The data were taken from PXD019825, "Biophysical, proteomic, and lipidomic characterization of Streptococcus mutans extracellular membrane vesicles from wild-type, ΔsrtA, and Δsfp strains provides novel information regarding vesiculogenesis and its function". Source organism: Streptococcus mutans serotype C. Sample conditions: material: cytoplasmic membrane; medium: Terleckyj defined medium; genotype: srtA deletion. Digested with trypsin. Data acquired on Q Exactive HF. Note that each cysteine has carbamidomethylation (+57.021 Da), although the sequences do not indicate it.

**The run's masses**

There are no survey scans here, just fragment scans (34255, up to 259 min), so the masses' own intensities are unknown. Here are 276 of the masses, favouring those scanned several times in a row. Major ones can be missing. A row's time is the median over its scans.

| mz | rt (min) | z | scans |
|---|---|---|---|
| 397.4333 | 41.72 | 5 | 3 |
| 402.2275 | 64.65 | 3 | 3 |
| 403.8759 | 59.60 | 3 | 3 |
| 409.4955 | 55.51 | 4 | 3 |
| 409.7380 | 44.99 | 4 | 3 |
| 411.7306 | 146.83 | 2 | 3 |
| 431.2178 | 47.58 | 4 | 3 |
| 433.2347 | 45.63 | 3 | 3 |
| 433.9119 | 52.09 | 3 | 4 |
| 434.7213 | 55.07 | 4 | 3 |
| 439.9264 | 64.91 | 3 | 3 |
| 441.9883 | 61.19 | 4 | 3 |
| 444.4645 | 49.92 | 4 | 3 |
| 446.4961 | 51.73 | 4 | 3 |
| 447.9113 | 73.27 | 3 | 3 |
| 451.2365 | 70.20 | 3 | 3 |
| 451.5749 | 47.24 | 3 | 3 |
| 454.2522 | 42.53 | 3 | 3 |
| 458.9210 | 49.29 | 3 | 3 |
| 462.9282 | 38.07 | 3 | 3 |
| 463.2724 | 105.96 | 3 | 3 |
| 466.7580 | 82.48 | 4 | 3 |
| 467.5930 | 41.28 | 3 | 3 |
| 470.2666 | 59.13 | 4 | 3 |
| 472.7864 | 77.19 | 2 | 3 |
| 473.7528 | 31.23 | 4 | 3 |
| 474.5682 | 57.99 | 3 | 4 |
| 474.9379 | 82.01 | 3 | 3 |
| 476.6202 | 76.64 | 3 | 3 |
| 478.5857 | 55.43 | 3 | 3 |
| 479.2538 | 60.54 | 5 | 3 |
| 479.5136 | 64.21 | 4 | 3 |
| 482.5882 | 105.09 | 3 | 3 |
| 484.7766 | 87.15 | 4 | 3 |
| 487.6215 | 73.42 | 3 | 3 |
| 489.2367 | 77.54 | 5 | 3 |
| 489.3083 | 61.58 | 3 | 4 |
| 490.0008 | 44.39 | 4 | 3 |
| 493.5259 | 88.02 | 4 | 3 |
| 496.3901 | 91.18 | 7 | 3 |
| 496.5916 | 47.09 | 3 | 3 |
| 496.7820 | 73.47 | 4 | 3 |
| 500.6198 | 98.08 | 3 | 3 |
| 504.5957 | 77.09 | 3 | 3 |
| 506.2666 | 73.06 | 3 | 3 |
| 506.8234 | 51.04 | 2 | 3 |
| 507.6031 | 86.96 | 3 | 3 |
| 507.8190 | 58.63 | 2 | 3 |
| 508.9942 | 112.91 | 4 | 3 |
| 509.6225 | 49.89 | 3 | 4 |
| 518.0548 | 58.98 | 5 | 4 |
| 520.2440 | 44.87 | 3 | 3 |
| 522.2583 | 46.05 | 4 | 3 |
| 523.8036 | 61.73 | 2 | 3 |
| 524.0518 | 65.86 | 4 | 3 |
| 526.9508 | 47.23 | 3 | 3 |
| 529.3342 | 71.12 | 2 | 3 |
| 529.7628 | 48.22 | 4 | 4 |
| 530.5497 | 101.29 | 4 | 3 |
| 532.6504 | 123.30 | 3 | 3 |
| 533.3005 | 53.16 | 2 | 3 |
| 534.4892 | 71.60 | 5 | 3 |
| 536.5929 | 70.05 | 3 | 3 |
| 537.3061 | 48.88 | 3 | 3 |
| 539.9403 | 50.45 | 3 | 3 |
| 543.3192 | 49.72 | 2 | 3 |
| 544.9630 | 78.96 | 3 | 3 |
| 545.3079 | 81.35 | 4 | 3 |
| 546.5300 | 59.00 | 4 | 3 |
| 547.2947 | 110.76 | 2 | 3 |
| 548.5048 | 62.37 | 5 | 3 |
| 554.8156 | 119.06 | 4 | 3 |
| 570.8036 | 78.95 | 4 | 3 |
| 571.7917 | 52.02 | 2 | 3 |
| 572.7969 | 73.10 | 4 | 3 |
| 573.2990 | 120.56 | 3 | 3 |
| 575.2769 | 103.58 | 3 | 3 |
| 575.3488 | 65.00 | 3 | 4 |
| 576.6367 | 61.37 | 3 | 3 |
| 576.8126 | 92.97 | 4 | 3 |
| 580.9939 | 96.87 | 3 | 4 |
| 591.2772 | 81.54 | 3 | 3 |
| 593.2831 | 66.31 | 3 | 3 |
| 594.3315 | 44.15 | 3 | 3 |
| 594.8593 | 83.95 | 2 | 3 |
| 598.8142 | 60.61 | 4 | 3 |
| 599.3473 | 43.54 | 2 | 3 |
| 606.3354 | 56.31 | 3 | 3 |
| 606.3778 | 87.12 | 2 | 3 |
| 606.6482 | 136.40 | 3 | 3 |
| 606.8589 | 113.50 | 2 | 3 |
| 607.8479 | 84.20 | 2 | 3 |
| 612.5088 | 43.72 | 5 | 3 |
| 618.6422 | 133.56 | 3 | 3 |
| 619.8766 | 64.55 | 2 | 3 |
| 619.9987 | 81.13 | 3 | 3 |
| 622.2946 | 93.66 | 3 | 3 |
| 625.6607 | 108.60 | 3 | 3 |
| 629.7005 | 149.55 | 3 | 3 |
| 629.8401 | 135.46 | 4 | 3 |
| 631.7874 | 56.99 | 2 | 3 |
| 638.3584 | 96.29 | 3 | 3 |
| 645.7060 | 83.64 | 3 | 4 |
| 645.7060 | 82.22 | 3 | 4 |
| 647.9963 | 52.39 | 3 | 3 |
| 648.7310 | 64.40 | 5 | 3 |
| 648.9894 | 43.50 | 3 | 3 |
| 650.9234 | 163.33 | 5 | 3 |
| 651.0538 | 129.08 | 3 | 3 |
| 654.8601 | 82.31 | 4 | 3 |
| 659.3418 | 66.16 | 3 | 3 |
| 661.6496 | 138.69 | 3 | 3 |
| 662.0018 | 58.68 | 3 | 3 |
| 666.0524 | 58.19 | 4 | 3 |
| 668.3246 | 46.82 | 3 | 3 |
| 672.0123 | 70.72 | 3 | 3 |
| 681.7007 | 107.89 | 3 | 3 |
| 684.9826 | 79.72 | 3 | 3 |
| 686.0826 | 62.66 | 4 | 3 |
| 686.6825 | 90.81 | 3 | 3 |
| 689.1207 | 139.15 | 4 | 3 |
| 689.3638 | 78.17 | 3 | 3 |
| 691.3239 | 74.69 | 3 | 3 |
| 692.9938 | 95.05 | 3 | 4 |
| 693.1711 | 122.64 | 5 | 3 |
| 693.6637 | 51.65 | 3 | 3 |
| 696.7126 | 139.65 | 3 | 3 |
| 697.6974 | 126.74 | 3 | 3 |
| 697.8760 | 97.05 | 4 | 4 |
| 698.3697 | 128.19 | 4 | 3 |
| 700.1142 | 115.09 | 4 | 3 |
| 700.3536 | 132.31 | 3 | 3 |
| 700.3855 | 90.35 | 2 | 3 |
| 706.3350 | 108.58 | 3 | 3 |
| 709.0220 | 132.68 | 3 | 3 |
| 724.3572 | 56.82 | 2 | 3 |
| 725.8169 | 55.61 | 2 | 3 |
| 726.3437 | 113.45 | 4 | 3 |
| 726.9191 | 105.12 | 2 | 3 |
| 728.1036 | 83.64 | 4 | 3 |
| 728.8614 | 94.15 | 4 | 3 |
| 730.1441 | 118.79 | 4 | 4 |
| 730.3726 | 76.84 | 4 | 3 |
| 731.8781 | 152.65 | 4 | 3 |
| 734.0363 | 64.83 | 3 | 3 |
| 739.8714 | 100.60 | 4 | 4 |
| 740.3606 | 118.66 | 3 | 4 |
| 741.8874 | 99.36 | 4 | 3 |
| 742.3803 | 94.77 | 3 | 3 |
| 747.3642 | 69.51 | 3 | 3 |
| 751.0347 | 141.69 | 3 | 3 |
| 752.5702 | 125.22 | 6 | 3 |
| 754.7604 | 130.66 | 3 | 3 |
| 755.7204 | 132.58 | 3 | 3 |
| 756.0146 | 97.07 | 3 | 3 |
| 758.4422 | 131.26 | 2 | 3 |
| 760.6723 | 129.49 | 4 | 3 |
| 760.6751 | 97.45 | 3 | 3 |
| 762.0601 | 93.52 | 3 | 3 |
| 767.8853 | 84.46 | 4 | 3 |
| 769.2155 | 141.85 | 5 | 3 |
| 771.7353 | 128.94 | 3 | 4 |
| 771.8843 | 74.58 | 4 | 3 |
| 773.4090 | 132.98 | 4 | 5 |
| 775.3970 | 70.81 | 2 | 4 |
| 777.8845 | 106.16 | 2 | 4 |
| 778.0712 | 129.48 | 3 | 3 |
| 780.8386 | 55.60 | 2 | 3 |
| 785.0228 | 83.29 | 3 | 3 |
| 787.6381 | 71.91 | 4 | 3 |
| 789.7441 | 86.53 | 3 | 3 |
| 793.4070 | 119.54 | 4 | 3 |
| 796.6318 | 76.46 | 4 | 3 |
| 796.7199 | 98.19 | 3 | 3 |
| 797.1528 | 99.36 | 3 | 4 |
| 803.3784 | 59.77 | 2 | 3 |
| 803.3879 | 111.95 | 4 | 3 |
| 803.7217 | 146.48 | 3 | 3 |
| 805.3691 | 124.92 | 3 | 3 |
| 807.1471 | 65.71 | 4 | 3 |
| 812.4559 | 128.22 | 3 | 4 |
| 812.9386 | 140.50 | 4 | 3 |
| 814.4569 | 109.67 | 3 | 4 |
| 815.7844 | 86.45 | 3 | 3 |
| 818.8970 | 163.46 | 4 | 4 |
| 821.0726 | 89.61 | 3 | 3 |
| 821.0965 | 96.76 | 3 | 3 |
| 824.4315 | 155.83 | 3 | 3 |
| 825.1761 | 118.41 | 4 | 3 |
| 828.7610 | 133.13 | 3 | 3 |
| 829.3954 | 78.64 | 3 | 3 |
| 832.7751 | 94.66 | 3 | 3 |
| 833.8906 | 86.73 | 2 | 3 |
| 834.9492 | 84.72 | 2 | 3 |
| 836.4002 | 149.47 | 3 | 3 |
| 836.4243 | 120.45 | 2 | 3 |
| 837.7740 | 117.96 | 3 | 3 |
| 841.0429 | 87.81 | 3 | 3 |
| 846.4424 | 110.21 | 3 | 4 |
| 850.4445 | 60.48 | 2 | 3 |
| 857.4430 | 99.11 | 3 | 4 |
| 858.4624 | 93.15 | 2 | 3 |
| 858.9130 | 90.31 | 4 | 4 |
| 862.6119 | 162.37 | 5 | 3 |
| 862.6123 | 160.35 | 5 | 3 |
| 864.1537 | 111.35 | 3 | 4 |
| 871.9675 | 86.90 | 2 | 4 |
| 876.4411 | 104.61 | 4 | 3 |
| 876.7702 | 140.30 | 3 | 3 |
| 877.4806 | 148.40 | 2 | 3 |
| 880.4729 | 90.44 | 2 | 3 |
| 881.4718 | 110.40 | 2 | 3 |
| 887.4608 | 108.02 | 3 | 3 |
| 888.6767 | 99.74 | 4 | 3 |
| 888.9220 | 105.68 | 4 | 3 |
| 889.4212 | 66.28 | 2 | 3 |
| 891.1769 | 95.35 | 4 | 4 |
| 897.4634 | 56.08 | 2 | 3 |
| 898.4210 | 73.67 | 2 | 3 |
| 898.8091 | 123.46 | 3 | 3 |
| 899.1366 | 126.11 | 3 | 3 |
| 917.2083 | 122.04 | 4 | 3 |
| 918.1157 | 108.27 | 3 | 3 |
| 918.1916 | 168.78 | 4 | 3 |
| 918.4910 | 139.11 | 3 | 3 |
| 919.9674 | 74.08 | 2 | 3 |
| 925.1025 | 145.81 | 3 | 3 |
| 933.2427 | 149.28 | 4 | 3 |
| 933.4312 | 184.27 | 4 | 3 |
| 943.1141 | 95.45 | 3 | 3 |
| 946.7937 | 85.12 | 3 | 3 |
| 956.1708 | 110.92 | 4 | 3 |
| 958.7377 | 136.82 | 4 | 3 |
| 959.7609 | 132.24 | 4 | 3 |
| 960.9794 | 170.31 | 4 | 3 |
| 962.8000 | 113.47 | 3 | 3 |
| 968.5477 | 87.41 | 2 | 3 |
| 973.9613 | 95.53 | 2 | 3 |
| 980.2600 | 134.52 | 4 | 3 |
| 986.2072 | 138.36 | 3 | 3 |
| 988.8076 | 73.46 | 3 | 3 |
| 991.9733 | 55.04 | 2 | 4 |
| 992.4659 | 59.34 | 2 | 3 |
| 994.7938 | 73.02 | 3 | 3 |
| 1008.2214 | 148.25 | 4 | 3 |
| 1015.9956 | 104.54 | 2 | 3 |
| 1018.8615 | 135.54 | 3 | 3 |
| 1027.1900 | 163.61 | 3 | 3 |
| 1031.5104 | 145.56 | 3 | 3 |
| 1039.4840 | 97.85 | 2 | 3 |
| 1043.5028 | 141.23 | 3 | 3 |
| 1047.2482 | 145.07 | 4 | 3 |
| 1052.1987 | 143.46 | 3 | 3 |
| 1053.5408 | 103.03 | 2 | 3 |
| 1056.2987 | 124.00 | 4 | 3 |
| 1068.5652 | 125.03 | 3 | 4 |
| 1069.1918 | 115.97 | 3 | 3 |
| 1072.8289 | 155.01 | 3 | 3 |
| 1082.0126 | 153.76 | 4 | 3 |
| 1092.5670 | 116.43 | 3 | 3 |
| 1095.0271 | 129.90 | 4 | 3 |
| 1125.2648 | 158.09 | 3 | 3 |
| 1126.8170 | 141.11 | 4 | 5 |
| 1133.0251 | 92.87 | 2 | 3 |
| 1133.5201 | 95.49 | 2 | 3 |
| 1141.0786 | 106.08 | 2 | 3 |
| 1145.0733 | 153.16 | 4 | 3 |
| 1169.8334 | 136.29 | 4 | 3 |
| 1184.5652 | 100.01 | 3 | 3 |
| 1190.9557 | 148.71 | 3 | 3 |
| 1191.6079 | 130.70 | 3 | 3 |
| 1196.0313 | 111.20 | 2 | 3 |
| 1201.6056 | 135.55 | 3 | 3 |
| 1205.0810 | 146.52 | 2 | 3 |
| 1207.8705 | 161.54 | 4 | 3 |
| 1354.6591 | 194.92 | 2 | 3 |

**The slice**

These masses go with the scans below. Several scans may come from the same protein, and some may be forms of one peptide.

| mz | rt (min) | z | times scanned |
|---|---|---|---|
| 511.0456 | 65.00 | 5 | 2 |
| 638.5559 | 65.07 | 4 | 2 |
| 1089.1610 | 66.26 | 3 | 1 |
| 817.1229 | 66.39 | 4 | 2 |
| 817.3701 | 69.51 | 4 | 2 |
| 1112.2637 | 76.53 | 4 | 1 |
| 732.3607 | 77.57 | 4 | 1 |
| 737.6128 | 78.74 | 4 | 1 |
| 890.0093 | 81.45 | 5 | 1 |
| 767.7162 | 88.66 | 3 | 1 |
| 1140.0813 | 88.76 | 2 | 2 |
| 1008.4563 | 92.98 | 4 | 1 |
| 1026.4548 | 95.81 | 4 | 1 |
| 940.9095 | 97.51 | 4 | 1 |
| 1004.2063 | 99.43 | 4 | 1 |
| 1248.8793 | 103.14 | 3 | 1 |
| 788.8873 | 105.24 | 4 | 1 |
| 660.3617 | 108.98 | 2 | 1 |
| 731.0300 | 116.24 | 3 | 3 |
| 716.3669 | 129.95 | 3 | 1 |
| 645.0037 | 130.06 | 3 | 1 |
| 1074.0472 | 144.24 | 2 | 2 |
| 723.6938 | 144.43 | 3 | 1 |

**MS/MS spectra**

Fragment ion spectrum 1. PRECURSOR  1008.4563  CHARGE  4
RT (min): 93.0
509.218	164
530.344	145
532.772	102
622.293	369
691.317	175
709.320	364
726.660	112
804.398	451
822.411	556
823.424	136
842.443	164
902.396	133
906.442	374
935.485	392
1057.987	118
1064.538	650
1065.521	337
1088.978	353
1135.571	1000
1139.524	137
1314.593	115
Explained peaks: 509.218 (b5+), 530.344 (y4+), 532.772 (b10++), 622.293 (b6+), 691.317 (b7-H2O+), 709.320 (b7+), 804.398 (b8-H2O+), 822.411 (b8+), 842.443 (y7-CH4SO+), 902.396 (y15++), 906.442 (y7+), 935.485 (b9+), 1064.538 (b10+), 1088.978 (y18++), 1135.571 (b11+), 1139.524 (y19++)
Shortlist: {"AANDHLSILEAWSDNDTPYLHDDGDNMINM(ox)DNKLR isolated at M+1": "moderate", "AANDHLSILEAWSDNDTPYLHDDGDNM(ox)INMDNKLR isolated at M+1": "very low"}
Source protein: Glucosyltransferase-I (gtfB, P08987)

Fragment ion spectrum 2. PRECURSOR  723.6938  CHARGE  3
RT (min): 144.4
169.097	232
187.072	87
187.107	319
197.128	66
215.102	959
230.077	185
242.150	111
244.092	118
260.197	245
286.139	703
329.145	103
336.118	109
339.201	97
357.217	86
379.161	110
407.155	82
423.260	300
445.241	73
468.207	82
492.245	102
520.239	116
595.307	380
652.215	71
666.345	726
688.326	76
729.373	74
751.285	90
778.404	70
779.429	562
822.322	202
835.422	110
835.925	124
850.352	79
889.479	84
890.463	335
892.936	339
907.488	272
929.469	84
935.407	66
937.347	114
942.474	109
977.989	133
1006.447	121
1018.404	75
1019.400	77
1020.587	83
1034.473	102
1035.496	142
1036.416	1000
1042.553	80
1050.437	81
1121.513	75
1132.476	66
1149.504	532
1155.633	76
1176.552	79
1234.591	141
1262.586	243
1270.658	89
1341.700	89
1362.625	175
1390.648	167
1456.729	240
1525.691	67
Explained peaks: 187.072 (internal-DA), 187.107 (a2+), 215.102 (b2+), 230.077 (internal-DN), 242.150 (internal-LQ), 244.092 (internal-AGD), 260.197 (y2+), 286.139 (b3+), 329.145 (internal-VDN), 336.118 (internal-GDY), 407.155 (internal-AGDY), 423.260 (y3+), 445.241 (y8-H2O++), 492.245 (internal-D(na)LLQ), 595.307 (y5+), 666.345 (y6+), 778.404 (y14++), 779.429 (y7+), 835.422 (y15++), 835.925 (y15++ isotope), 889.479 (y8-H2O+), 890.463 (y8-NH3+), 892.936 (y16++), 907.488 (y8+), 942.474 (y17++), 977.989 (y18++), 1018.404 (b10-H2O+), 1019.400 (b10-NH3+), 1035.496 (y19++), 1036.416 (b10+), 1121.513 (a11+), 1132.476 (b11-NH3+), 1149.504 (b11+), 1234.591 (a12+), 1262.586 (b12+), 1270.658 (y11+), 1341.700 (y12+), 1390.648 (b13+), 1456.729 (y13+)
Shortlist: {"VDAVDNVDADLLQIAGDYLK, carrying a sodium ion in place of a proton (+21.982 Da) at an undetermined site": "high"}
Source protein: Glucosyltransferase-I (gtfB, P08987) (or a close relative)

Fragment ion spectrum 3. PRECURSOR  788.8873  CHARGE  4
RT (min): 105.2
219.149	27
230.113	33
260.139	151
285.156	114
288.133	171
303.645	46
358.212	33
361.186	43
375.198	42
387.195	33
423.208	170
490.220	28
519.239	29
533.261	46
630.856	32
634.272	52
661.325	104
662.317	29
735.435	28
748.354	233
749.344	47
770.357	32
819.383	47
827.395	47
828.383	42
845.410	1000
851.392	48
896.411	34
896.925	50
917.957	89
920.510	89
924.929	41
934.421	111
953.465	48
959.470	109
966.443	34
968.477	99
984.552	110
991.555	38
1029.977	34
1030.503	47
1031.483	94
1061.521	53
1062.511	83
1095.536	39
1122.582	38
Explained peaks: 230.113 (internal-TQ), 260.139 (a2+), 288.133 (b2+), 358.212 (internal-LLM), 361.186 (a3+), 387.195 (y3-NH3+), 423.208 (y7++), 533.261 (y4+), 661.325 (y5+), 748.354 (y6+), 827.395 (y7-H2O+), 828.383 (y7-NH3+), 845.410 (y7+), 917.957 (b15++), 959.470 (b16-H2O++), 968.477 (b16++), 1031.483 (y8+), 1061.521 (b17++)
Shortlist: {"TWTQSTEKDFRPLLMTWWPSQETQR": "high"}
Source protein: Glucosyltransferase-I (gtfB, P08987)

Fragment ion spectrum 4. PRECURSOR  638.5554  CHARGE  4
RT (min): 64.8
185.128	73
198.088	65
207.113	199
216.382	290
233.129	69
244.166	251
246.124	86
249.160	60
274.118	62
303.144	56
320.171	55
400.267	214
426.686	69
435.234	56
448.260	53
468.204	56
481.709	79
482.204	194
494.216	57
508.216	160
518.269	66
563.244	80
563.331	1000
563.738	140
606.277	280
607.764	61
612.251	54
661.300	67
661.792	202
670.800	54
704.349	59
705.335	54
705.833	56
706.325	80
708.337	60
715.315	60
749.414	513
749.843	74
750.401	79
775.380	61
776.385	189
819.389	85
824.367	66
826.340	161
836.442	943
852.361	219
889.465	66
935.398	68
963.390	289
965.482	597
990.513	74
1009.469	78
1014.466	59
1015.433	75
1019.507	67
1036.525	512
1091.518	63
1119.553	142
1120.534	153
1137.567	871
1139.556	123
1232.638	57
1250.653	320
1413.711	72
Explained peaks: 244.166 (y2+), 246.124 (internal-SW-CO), 274.118 (internal-SW), 320.171 (internal-YR), 400.267 (y3+), 563.331 (y4+), 749.414 (y5+), 836.442 (y6+), 965.482 (y7+), 1036.525 (y8+), 1119.553 (y9-H2O+), 1120.534 (y9-NH3+), 1137.567 (y9+), 1232.638 (y10-H2O+), 1250.653 (y10+), 1413.711 (y11+)
Shortlist: {"SAQSFEHVDHYLTAESWYRPK": "very high"}
Source protein: Glucosyltransferase-I (gtfB, P08987)

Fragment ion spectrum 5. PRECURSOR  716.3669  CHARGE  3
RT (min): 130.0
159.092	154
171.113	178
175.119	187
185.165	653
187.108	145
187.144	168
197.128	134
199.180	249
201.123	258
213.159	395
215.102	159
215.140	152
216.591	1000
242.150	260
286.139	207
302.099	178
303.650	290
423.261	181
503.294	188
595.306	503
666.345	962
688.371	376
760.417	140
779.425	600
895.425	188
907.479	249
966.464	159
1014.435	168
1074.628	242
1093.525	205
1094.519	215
Compared with scan 2, this peptide measures about 21.98 Da lighter. Recurring here: scan 2's b2+, b3+, y3+, y5+, y6+, y7+ and y8+. Moved by the same mass: that scan's b10+ to 1014.435.
Explained peaks: 187.108 (a2+), 215.102 (b2+), 242.150 (internal-IAG), 286.139 (b3+), 302.099 (internal-DAD), 423.261 (y3+), 595.306 (y5+), 666.345 (y6+), 779.425 (y7+), 907.479 (y8+), 1014.435 (b10+)
Shortlist: {"VDAVDNVDADLLQIAGDYLK": "high"}
Source protein: Glucosyltransferase-I (gtfB, P08987) (or a close relative)

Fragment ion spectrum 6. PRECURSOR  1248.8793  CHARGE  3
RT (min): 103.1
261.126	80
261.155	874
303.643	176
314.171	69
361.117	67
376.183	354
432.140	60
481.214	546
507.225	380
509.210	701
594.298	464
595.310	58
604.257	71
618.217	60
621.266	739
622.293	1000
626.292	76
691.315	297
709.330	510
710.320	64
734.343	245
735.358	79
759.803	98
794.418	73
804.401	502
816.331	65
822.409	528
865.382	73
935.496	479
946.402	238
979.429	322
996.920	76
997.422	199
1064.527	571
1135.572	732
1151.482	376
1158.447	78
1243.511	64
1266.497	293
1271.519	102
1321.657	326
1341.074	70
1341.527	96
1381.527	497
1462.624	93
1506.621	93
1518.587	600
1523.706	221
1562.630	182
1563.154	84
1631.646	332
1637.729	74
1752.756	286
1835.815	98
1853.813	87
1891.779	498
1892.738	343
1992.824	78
Explained peaks: 261.155 (y2+), 314.171 (internal-LEA), 361.117 (internal-DNM), 376.183 (y3+), 481.214 (y8-H2O++), 507.225 (y4+), 509.210 (b5+), 594.298 (a6+), 621.266 (y5+), 622.293 (b6+), 626.292 (internal-PYLHD), 691.315 (b7-H2O+), 709.330 (b7+), 734.343 (y6+), 759.803 (y13++), 804.401 (b8-H2O+), 816.331 (y14++), 822.409 (b8+), 865.382 (y7+), 935.496 (b9+), 946.402 (y16++), 979.429 (y8+), 996.920 (y17++), 1064.527 (b10+), 1135.572 (b11+), 1151.482 (y10+), 1266.497 (y11+), 1321.657 (b12+), 1381.527 (y12+), 1518.587 (y13+), 1523.706 (b14+), 1637.729 (b15+), 1752.756 (b16+), 1835.815 (b17-H2O+), 1853.813 (b17+), 1891.779 (y16+), 1992.824 (y17+)
Shortlist: {"AANDHLSILEAWSDNDTPYLHDDGDNMINMDNK": "very high"}
Source protein: Glucosyltransferase-I (gtfB, P08987)

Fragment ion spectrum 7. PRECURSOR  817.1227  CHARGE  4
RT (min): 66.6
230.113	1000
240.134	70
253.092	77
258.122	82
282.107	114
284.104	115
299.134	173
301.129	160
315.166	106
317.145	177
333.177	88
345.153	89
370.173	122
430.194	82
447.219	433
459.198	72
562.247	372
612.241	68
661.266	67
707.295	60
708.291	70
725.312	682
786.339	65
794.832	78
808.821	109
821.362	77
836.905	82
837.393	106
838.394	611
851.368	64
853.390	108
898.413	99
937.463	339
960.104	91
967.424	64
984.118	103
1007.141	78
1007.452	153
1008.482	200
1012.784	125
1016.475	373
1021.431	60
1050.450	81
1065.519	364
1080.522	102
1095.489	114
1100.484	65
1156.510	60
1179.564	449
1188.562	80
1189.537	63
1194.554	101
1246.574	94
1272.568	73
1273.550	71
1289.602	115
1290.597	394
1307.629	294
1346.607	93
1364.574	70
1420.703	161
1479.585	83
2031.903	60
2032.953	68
Explained peaks: 230.113 (b2+), 253.092 (internal-DH), 258.122 (internal-AW), 299.134 (b3-H2O+), 301.129 (internal-WN), 315.166 (y3-H2O+), 317.145 (b3+), 333.177 (y3+), 345.153 (internal-SAW), 370.173 (b4-H2O+), 430.194 (y4-NH3+), 447.219 (y4+), 459.198 (internal-SAWN), 562.247 (y5+), 612.241 (internal-PFDDH), 707.295 (y6-H2O+), 708.291 (y6-NH3+), 725.312 (y6+), 821.362 (y7-NH3+), 836.905 (y15++), 838.394 (y7+), 937.463 (y8+), 960.104 (y25+++), 1012.784 (y27+++), 1016.475 (y18++), 1065.519 (y10+), 1080.522 (y19++), 1156.510 (b21-NH3++), 1179.564 (y11+), 1188.562 (y21++), 1289.602 (y23++), 1290.597 (y12-NH3+), 1307.629 (y12+), 1346.607 (y24++), 1420.703 (y13+)
Shortlist: {"TQSAWNSDSEKPFDDHLQNGAVLYDNEGK": "very high"}
Source protein: Glucosyltransferase-I (gtfB, P08987)

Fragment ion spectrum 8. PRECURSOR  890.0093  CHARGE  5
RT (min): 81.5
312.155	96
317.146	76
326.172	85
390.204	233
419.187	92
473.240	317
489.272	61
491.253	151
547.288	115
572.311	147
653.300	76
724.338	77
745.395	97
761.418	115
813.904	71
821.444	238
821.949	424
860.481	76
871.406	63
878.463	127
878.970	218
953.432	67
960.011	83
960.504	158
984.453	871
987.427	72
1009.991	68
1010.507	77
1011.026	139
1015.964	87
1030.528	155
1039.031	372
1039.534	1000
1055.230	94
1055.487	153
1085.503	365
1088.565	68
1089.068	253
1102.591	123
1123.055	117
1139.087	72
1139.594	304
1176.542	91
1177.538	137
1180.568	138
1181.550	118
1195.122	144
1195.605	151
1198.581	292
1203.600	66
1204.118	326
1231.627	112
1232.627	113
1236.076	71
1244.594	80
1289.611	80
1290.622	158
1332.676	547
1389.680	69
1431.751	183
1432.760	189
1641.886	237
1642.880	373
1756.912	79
Explained peaks: 317.146 (b3+), 491.253 (internal-VLYD), 653.300 (y5+), 724.338 (y6+), 813.904 (y14++), 871.406 (y15++), 984.453 (y8+), 1085.503 (y9+), 1123.055 (y20++), 1180.568 (y21++), 1181.550 (y10-NH3+), 1198.581 (y10+), 1236.076 (y22-NH3++), 1244.594 (y22++)
Shortlist: {"TQSAWNSDSEKPFDDHLQN(deam)GAVLYDNEGKLTPYANSNYR": "moderate"}
Source protein: Glucosyltransferase-I (gtfB, P08987), if the peptide is right

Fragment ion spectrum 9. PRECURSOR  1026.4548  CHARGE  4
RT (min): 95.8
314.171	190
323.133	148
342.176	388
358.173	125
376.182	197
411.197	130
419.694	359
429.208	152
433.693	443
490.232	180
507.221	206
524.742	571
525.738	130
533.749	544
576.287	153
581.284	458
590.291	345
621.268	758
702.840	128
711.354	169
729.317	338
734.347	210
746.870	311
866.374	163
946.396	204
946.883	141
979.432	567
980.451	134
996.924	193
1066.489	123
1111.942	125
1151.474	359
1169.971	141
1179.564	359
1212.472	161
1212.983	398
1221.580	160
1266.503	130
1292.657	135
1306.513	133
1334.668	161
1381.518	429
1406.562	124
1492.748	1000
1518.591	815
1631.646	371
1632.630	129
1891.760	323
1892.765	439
Explained peaks: 314.171 (internal-LEA), 358.173 (b3+), 376.182 (y3+), 411.197 (b4-H2O+), 429.208 (b4+), 433.693 (b8++), 490.232 (b9++), 507.221 (y4+), 524.742 (b10-H2O++), 533.749 (b10++), 581.284 (b11-H2O++), 590.291 (b11++), 621.268 (y5+), 702.840 (b13-NH3++), 711.354 (b13++), 729.317 (b7+), 734.347 (y6+), 746.870 (b14++), 866.374 (b8+), 946.396 (y16++), 979.432 (y8+), 996.924 (y17++), 1066.489 (b10+), 1111.942 (y19++), 1151.474 (y10+), 1179.564 (b11+), 1212.983 (y21++), 1266.503 (y11+), 1292.657 (b12+), 1381.518 (y12+), 1492.748 (b14+), 1518.591 (y13+)
Shortlist: {"NDKAANDHLSILEAWSDN(deam)DTPYLHDDGDNMINMDNK": "low", "NDKAANDHLSILEAWSDNDTPYLHDDGDNMINMDNK isolated at M+1": "low"}
Source protein: Glucosyltransferase-I (gtfB, P08987)

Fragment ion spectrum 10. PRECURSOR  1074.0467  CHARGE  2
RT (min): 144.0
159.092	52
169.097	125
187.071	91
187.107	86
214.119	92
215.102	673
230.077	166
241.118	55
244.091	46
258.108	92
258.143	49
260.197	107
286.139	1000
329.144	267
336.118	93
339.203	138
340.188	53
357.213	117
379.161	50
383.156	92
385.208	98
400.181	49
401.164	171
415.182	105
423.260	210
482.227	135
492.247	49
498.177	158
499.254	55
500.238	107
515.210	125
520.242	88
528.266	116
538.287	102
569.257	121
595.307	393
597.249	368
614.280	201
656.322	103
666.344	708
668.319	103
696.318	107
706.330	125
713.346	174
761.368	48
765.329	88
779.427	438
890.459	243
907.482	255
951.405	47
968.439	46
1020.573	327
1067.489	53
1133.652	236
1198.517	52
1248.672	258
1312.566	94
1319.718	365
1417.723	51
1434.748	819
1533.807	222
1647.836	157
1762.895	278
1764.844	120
Same neutral mass as scan 5, at another charge, but 14 min later. Recurring here: scan 5's b2+, b3+, y3+, y5+, y6+, y7+ and y8+.
Explained peaks: 187.071 (internal-DA), 187.107 (a2+), 214.119 (internal-NV), 215.102 (b2+), 230.077 (internal-DN), 244.091 (internal-AGD), 258.143 (a3+), 260.197 (y2+), 286.139 (b3+), 329.144 (internal-VDN), 336.118 (internal-GDY), 357.213 (a4+), 385.208 (b4+), 400.181 (internal-AVDN), 401.164 (internal-DAVD), 415.182 (internal-DADL), 423.260 (y3+), 482.227 (b5-H2O+), 500.238 (b5+), 538.287 (y4+), 595.307 (y5+), 597.249 (b6-NH3+), 614.280 (b6+), 666.344 (y6+), 696.318 (b7-NH3+), 713.346 (b7+), 779.427 (y7+), 890.459 (y8-NH3+), 907.482 (y8+), 1020.573 (y9+), 1133.652 (y10+), 1248.672 (y11+), 1319.718 (y12+), 1417.723 (y13-NH3+), 1434.748 (y13+), 1533.807 (y14+), 1647.836 (y15+), 1762.895 (y16+)
Shortlist: {"VDAVDNVDADLLQIAGDYLK": "very high"}
Source protein: Glucosyltransferase-I (gtfB, P08987) (or a close relative)

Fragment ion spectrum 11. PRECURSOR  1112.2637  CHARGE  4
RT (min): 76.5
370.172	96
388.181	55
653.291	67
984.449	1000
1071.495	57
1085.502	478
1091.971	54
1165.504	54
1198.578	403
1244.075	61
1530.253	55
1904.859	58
Explained peaks: 370.172 (b4-H2O+), 388.181 (b4+), 653.291 (y5+), 984.449 (y8+), 1085.502 (y9+), 1091.971 (b19-H2O++), 1198.578 (y10+), 1244.075 (y22++), 1904.859 (y16+)
Shortlist: {"TQSAWNSDSEKPFDDHLQNGAVLYDNEGKLTPYANSNYR isolated at M+1": "very low", "TQSAWNSDSEKPFDDHLQN(deam)GAVLYDNEGKLTPYANSNYR": "very low", "TQSAWN(deam)SDSEKPFDDHLQNGAVLYDNEGKLTPYANSNYR": "very low"}
Source protein: Glucosyltransferase-I (gtfB, P08987), if the peptide is right

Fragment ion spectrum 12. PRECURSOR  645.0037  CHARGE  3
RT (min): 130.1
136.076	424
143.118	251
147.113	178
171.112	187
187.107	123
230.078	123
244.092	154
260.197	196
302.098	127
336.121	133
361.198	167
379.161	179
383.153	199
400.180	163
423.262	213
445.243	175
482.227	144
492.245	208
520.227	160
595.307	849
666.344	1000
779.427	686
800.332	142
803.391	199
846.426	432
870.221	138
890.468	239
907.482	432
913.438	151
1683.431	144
Relative to scan 10, this peptide measures about 214.09 Da lighter. The peaks in common include scan 10's y2+, y3+, y5+, y6+, y7+ and y8+. Moved by the same mass: that scan's b4+ to 171.112 (b2+ here), b6+ to 400.180 (b4+ here).
Explained peaks: 136.076 (imm(Y)), 143.118 (a2+), 147.113 (y1+), 171.112 (b2+), 230.078 (internal-DN), 244.092 (internal-AGD), 260.197 (y2+), 302.098 (internal-DAD), 336.121 (internal-GDY), 383.153 (b4-NH3+), 400.180 (b4+), 423.262 (y3+), 445.243 (y8-H2O++), 482.227 (b5-NH3+), 595.307 (y5+), 666.344 (y6+), 779.427 (y7+), 890.468 (y8-NH3+), 907.482 (y8+)
Shortlist: {"AVDNVDADLLQIAGDYLK": "very high"}
Source protein: Glucosyltransferase-I (gtfB, P08987) (or a close relative)

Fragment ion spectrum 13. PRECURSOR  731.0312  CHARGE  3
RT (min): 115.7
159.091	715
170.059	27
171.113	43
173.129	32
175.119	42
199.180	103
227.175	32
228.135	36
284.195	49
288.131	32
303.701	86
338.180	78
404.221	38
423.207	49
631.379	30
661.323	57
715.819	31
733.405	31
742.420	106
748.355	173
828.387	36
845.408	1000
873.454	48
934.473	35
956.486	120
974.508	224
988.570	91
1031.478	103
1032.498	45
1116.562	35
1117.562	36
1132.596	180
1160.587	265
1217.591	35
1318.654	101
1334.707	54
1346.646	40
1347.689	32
Relative to scan 3, this peptide measures about 961.45 Da lighter. The peaks in common include scan 3's y5+, y6+, y7+, y7++ and y8+.
Explained peaks: 159.091 (imm(W)), 175.119 (y1+), 199.180 (internal-LL-CO), 227.175 (internal-LL), 288.131 (internal-TW), 404.221 (y3+), 423.207 (y7++), 661.323 (y5+), 742.420 (b6+), 748.355 (y6+), 828.387 (y7-NH3+), 845.408 (y7+), 873.454 (b7+), 956.486 (b8-H2O+), 974.508 (b8+), 1031.478 (y8+), 1132.596 (a9+), 1160.587 (b9+)
Shortlist: {"DFRPLLMTWWPSQETQR": "very high"}
Source protein: Glucosyltransferase-I (gtfB, P08987)

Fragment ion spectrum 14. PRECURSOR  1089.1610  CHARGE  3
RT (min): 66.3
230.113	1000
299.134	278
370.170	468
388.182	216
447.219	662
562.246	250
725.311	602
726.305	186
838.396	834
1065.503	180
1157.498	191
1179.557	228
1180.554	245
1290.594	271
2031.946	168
Same neutral mass as scan 7, at another charge and at about the same time. The peaks in common include scan 7's b2+, y4+, y5+, y6+, y7+, y10+ and y11+.
Explained peaks: 230.113 (b2+), 299.134 (b3-H2O+), 370.170 (b4-H2O+), 388.182 (b4+), 447.219 (y4+), 562.246 (y5+), 725.311 (y6+), 838.396 (y7+), 1065.503 (y10+), 1179.557 (y11+), 1180.554 (y11+ isotope), 1290.594 (y12-NH3+), 2031.946 (y18+)
Shortlist: {"TQSAWNSDSEKPFDDHLQNGAVLYDNEGK": "high"}
Source protein: Glucosyltransferase-I (gtfB, P08987)

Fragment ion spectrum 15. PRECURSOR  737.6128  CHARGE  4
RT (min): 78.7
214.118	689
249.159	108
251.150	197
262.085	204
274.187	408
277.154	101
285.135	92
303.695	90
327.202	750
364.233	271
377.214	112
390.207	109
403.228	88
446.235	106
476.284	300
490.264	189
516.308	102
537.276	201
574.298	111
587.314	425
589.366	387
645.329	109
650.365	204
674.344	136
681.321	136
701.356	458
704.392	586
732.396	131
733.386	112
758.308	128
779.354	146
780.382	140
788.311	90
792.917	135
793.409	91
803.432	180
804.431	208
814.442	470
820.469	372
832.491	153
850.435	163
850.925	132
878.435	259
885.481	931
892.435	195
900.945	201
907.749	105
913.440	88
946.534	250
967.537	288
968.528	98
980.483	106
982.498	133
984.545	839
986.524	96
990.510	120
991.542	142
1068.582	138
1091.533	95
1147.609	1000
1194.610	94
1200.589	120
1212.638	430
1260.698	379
Explained peaks: no assignments
Shortlist: no confident match

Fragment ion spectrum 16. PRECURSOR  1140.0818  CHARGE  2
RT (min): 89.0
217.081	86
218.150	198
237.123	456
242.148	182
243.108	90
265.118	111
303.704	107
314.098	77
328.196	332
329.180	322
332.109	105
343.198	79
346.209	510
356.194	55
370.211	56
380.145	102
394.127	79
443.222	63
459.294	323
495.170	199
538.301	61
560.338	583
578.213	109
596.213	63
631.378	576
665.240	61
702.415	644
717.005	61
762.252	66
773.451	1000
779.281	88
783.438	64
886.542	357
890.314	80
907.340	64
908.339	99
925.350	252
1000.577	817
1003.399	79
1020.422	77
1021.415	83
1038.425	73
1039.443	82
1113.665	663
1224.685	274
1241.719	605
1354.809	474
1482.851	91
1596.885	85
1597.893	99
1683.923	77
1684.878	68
Explained peaks: 217.081 (internal-DT), 218.150 (y2+), 237.123 (a2+), 242.148 (internal-QL), 243.108 (internal-NQ), 265.118 (b2+), 314.098 (internal-DDT-H2O), 328.196 (y3-H2O+), 329.180 (y3-NH3+), 332.109 (internal-DDT), 343.198 (internal-TIQ), 346.209 (y3+), 356.194 (internal-NQL), 370.211 (internal-QLQ), 380.145 (b3+), 443.222 (internal-SNQL), 459.294 (y4+), 495.170 (b4+), 560.338 (y5+), 578.213 (b5-H2O+), 596.213 (b5+), 631.378 (y6+), 665.240 (b6-H2O+), 702.415 (y7+), 773.451 (y8+), 779.281 (b7-H2O+), 886.542 (y9+), 907.340 (b8-H2O+), 908.339 (b8-NH3+), 925.350 (b8+), 1000.577 (y10+), 1020.422 (b9-H2O+), 1021.415 (b9-NH3+), 1038.425 (b9+), 1113.665 (y11+), 1224.685 (y12-NH3+), 1241.719 (y12+), 1354.809 (y13+), 1482.851 (y14+), 1596.885 (y15+), 1597.893 (y15+ isotope), 1683.923 (y16+)
Shortlist: {"TYDDTSNQLQLNIAAATIQAK": "very high"}
Source protein: Glucosyltransferase-I (gtfB, P08987)

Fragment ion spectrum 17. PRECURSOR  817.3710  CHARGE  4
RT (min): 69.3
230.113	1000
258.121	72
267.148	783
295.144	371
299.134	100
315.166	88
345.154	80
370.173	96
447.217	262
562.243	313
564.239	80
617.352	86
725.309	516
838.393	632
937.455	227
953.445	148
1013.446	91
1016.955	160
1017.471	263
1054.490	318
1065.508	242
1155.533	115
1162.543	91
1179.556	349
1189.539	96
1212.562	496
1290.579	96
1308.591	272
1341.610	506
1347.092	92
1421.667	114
Compared with scan 7, this peptide measures about 0.99 Da heavier. Recurring here: scan 7's b2+, y4+, y5+, y6+, y7+, y8+, y10+ and y11+. Shifted by that mass, divided by the ion's charge: scan 7's y13+ to 1421.667, y18++ to 1016.955, y24++ to 1347.092.
Explained peaks: 230.113 (b2+), 258.121 (internal-AW), 299.134 (b3-H2O+), 315.166 (y3-H2O+), 345.154 (internal-SAW), 370.173 (b4-H2O+), 447.217 (y4+), 562.243 (y5+), 725.309 (y6+), 838.393 (y7+), 937.455 (y8+), 1016.955 (y18++), 1065.508 (y10+), 1162.543 (y11-NH3+), 1179.556 (y11+), 1290.579 (y12-H2O+), 1308.591 (y12+), 1347.092 (y24++), 1421.667 (y13+)
Shortlist: {"TQSAWNSDSEKPFDDHLQ(deam)NGAVLYDNEGK": "low", "TQSAWNSDSEKPFDDHLQN(deam)GAVLYDNEGK": "very low", "TQSAWNSDSEKPFDDHLQNGAVLYDNEGK isolated at M+1": "very low"}
Source protein: Glucosyltransferase-I (gtfB, P08987)

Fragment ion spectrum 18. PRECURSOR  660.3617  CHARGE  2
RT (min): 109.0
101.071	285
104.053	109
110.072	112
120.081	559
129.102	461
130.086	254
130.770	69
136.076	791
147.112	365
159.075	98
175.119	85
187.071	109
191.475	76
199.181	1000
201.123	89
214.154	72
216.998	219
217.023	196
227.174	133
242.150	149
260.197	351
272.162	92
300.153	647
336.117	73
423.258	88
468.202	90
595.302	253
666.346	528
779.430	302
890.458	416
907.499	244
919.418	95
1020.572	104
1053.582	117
Against scan 12, this peptide measures about 613.28 Da lighter. Recurring here: that scan's y1+, y2+, y3+, y5+, y6+ and y7+.
Explained peaks: 101.071 (imm(Q)), 129.102 (y1-H2O+), 130.086 (y1-NH3+), 136.076 (imm(Y)), 147.112 (y1+), 159.075 (a2+), 187.071 (b2+), 199.181 (internal-LL-CO), 214.154 (internal-LQ-CO), 227.174 (internal-LL), 242.150 (internal-LQ), 260.197 (y2+), 272.162 (a3+), 300.153 (b3+), 336.117 (internal-GDY), 423.258 (y3+), 595.302 (y5+), 666.346 (y6+), 779.430 (y7+), 890.458 (y8-NH3+), 1020.572 (y9+)
Shortlist: {"ADLLQIAGDYLK": "very high"}
Source protein: Glucosyltransferase-I (gtfB, P08987) (or a close relative)

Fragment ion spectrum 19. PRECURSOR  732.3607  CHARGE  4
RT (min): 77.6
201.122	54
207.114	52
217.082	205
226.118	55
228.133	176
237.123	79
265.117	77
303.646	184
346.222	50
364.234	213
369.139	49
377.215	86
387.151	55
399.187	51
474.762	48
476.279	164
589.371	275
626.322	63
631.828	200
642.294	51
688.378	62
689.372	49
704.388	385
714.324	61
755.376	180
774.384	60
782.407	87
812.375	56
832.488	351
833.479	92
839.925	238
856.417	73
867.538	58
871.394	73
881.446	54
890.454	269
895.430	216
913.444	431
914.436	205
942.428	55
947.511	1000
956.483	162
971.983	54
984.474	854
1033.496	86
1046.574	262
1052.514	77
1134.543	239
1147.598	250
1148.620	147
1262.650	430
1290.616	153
Explained peaks: 201.122 (internal-SI), 217.082 (internal-TD), 237.123 (internal-YT-CO), 265.117 (internal-YT), 346.222 (b3-H2O+), 364.234 (b3+), 377.215 (y3+), 476.279 (y4+), 589.371 (y5+), 626.322 (b5+), 631.828 (y11++), 688.378 (y12++), 704.388 (y6+), 755.376 (b6+), 782.407 (y14++), 832.488 (y7+), 839.925 (y15++), 856.417 (b7+), 881.446 (y16-H2O++), 890.454 (y16++), 895.430 (b8-H2O+), 913.444 (b8+), 947.511 (y8+), 956.483 (a9+), 971.983 (y17++), 984.474 (b9+), 1046.574 (y9+), 1262.650 (y11+)
Shortlist: {"ILHFDETGAYTDTSIDTVN(deam)KDIVTTR": "very high"}
Source protein: Glucosyltransferase-I (gtfB, P08987)

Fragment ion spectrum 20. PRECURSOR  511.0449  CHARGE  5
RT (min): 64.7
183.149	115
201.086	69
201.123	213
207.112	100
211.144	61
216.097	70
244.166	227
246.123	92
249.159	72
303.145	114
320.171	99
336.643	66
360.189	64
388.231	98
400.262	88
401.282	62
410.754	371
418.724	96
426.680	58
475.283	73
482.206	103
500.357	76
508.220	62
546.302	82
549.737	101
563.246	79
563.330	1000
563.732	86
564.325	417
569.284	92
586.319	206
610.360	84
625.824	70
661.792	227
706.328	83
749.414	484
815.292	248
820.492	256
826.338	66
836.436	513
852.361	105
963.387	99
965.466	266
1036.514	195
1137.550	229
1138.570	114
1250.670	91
Same neutral mass as scan 4, at another charge and at about the same time. The peaks in common include that scan's y3+, y4+, y5+, y6+, y7+, y8+, y9+ and y10+.
Explained peaks: 201.086 (internal-AE), 216.097 (internal-QS), 244.166 (y2+), 320.171 (internal-YR), 400.262 (y3+), 418.724 (y6++), 546.302 (y4-NH3+), 563.330 (y4+), 569.284 (y9++), 625.824 (y10++), 749.414 (y5+), 836.436 (y6+), 965.466 (y7+), 1036.514 (y8+), 1137.550 (y9+), 1250.670 (y10+)
Shortlist: {"SAQSFEHVDHYLTAESWYRPK": "high"}
Source protein: Glucosyltransferase-I (gtfB, P08987)

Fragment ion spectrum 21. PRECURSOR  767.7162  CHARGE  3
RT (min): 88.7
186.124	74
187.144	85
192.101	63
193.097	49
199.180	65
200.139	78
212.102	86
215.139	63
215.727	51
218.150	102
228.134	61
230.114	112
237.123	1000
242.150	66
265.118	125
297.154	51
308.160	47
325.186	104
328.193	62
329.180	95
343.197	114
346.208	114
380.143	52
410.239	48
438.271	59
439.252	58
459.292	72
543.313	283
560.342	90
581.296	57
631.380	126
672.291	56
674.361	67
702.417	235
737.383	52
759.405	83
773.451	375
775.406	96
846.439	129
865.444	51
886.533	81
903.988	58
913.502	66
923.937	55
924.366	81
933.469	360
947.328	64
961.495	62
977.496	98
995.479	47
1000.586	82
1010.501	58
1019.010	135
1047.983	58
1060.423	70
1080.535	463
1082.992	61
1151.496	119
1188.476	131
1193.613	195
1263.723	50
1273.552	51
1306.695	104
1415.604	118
Compared with scan 16, the neutral mass is about 21.98 Da heavier. The peaks in common include scan 16's y3+, y4+, y5+, y6+, y7+, y8+, y9+ and y10+. Moved by the same mass: that scan's b8+ to 947.328, b9+ to 1060.423.
Explained peaks: 187.144 (internal-TI-CO), 200.139 (y2-H2O+), 215.139 (internal-TI), 218.150 (y2+), 228.134 (internal-LN), 237.123 (a2+), 242.150 (internal-QL), 265.118 (b2+), 329.180 (y3-NH3+), 343.197 (y7-NH3++), 346.208 (y3+), 380.143 (b3+), 459.292 (y4+), 543.313 (y5-NH3+), 560.342 (y5+), 631.380 (y6+), 702.417 (y7+), 773.451 (y8+), 886.533 (y9+), 947.328 (b8+), 961.495 (y18++), 1000.586 (y10+), 1010.501 (y19-NH3++), 1019.010 (y19++), 1060.423 (b9+), 1188.476 (b10+), 1415.604 (b12+)
Shortlist: {"TYDDTSNQLQLNIAAATIQAK, carrying a sodium ion in place of a proton (+21.982 Da) at an undetermined site": "high"}
Source protein: Glucosyltransferase-I (gtfB, P08987)

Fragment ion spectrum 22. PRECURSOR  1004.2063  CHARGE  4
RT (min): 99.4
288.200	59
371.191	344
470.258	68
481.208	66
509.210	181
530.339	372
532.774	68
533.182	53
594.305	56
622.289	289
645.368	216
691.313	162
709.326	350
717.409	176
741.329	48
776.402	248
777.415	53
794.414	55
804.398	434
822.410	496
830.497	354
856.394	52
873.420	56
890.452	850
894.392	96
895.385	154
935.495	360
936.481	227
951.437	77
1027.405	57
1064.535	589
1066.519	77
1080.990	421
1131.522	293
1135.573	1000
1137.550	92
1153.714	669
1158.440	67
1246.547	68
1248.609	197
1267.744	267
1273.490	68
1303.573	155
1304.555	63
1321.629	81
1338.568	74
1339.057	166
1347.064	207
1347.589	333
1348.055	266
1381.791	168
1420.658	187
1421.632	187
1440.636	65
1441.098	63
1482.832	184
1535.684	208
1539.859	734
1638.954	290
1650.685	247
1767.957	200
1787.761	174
Relative to scan 6, this peptide measures about 269.18 Da heavier. Recurring here: scan 6's b5+, b6+, b7+, b8+, b9+, b10+, b11+ and b12+. Shifted by that mass: that scan's y2+ to 530.339 (y4+ here), y3+ to 645.368 (y5+ here), y4+ to 776.402 (y6+ here), y5+ to 890.452 (y7+ here), y8+ to 1248.609 (y10+ here).
Explained peaks: 288.200 (y2+), 509.210 (b5+), 530.339 (y4+), 532.774 (b10++), 622.289 (b6+), 645.368 (y5+), 691.313 (b7-H2O+), 709.326 (b7+), 776.402 (y6+), 794.414 (a8+), 804.398 (b8-H2O+), 822.410 (b8+), 873.420 (y7-NH3+), 890.452 (y7+), 894.392 (y15++), 935.495 (b9+), 1064.535 (b10+), 1080.990 (y18++), 1131.522 (y19++), 1135.573 (b11+), 1248.609 (y10+), 1303.573 (y22++), 1321.629 (b12+), 1338.568 (y23-NH3++), 1347.064 (y23++), 1420.658 (y12+), 1440.636 (b26++), 1535.684 (y13+), 1787.761 (y15+)
Shortlist: {"AANDHLSILEAWSDNDTPYLHDDGDNMINMDNKLR": "very high"}
Source protein: Glucosyltransferase-I (gtfB, P08987)

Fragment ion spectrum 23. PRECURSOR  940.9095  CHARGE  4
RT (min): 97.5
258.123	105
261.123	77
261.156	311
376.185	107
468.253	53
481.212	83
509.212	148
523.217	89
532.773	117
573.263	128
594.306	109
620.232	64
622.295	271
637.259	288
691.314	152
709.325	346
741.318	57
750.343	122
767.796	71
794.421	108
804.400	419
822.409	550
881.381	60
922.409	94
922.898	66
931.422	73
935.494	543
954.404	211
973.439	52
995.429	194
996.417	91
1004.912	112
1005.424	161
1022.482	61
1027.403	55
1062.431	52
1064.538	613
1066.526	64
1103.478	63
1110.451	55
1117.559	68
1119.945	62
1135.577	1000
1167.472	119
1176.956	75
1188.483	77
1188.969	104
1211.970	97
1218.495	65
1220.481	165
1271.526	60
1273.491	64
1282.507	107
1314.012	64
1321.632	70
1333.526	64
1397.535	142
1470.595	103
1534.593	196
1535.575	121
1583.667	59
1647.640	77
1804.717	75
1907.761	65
Compared with scan 6, the neutral mass is about 15.99 Da heavier. The peaks in common include scan 6's b7+, b8+, b9+, b10+, b11+, b12+, y2+ and y3+. Moved by the same mass: scan 6's y4+ to 523.217, y5+ to 637.259, y6+ to 750.343, y7+ to 881.381, y8+ to 995.429.
Explained peaks: 258.123 (internal-AW), 261.123 (internal-PY), 261.156 (y2+), 376.185 (y3+), 468.253 (b9++), 481.212 (a5+), 509.212 (b5+), 523.217 (y4+), 532.773 (b10++), 573.263 (y5-CH4SO+), 620.232 (y5-NH3+), 622.295 (b6+), 637.259 (y5+), 691.314 (b7-H2O+), 709.325 (b7+), 741.318 (internal-PYLHDD), 750.343 (y6+), 767.796 (y13++), 804.400 (b8-H2O+), 822.409 (b8+), 881.381 (y7+), 935.494 (b9+), 954.404 (y16++), 995.429 (y8+), 996.417 (y17-NH3++), 1004.912 (y17++), 1062.431 (y18++), 1064.538 (b10+), 1103.478 (y10-CH4SO+), 1110.451 (y9+), 1117.559 (b11-H2O+), 1135.577 (b11+), 1167.472 (y10+), 1176.956 (y20++), 1188.483 (y21-CH4SO++), 1211.970 (y21-NH3++), 1220.481 (y21++), 1282.507 (y11+), 1321.632 (b12+), 1333.526 (y12-CH4SO+), 1397.535 (y12+), 1470.595 (y13-CH4SO+), 1534.593 (y13+), 1583.667 (y14-CH4SO+), 1907.761 (y16+)
Shortlist: {"AANDHLSILEAWSDNDTPYLHDDGDNMINM(ox)DNK": "very high"}
Source protein: Glucosyltransferase-I (gtfB, P08987)

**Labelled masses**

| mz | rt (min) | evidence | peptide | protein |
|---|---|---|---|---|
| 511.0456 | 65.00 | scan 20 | SAQSFEHVDHYLTAESWYRPK | gtfB |
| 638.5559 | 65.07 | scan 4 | SAQSFEHVDHYLTAESWYRPK | gtfB |
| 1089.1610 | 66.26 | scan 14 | TQSAWNSDSEKPFDDHLQNGAVLYDNEGK | gtfB |
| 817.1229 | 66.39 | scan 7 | TQSAWNSDSEKPFDDHLQNGAVLYDNEGK | gtfB |
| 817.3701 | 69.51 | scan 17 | TQSAWNSDSEKPFDDHLQ(deam)NGAVLYDNEGK (modification uncertain) | gtfB |
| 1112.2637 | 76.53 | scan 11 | TQSAWNSDSEKPFDDHLQNGAVLYDNEGKLTPYANSNYR isolated at M+1 (only a guess) | gtfB, if the peptide is right |
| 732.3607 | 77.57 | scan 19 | ILHFDETGAYTDTSIDTVN(deam)KDIVTTR | gtfB |
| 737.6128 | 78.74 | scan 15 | unknown | - |
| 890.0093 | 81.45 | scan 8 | TQSAWNSDSEKPFDDHLQN(deam)GAVLYDNEGKLTPYANSNYR (uncertain) | gtfB, if the peptide is right |
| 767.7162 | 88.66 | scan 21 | TYDDTSNQLQLNIAAATIQAK plus a sodium ion in place of a proton (+21.982 Da), site not determined | gtfB |
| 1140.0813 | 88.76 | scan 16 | TYDDTSNQLQLNIAAATIQAK | gtfB |
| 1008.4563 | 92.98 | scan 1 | AANDHLSILEAWSDNDTPYLHDDGDNMINM(ox)DNKLR isolated at M+1 (site uncertain) | gtfB |
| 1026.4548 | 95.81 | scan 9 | NDKAANDHLSILEAWSDN(deam)DTPYLHDDGDNMINMDNK (uncertain) | gtfB |
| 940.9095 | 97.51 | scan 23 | AANDHLSILEAWSDNDTPYLHDDGDNMINM(ox)DNK | gtfB |
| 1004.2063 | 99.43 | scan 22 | AANDHLSILEAWSDNDTPYLHDDGDNMINMDNKLR | gtfB |
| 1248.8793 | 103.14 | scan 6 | AANDHLSILEAWSDNDTPYLHDDGDNMINMDNK | gtfB |
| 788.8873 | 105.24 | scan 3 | TWTQSTEKDFRPLLMTWWPSQETQR | gtfB |
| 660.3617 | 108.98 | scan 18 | ADLLQIAGDYLK | gtfB (or a close relative) |
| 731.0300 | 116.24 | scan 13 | DFRPLLMTWWPSQETQR | gtfB |
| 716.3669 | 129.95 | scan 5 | VDAVDNVDADLLQIAGDYLK | gtfB (or a close relative) |
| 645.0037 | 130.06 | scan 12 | AVDNVDADLLQIAGDYLK | gtfB (or a close relative) |
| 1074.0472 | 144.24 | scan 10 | VDAVDNVDADLLQIAGDYLK | gtfB (or a close relative) |
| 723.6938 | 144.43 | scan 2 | VDAVDNVDADLLQIAGDYLK with a sodium ion in place of a proton (+21.982 Da) (unlocalised) | gtfB (or a close relative) |

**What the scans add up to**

- Scans 1, 2, 3, 4, 5, 6, 7, 9, 10, 12, 13, 14, 16, 17, 18, 19, 20, 21, 22 and 23: 12 peptides of Glucosyltransferase-I (gtfB, P08987). These scans cover residues 190-215, 229-249, 257-281, 296-316, 340-368, 450-469 and 477-514 of its 1476 residues. 3 of the peptides could also come from a close relative. Scans 8 and 11 may belong here too.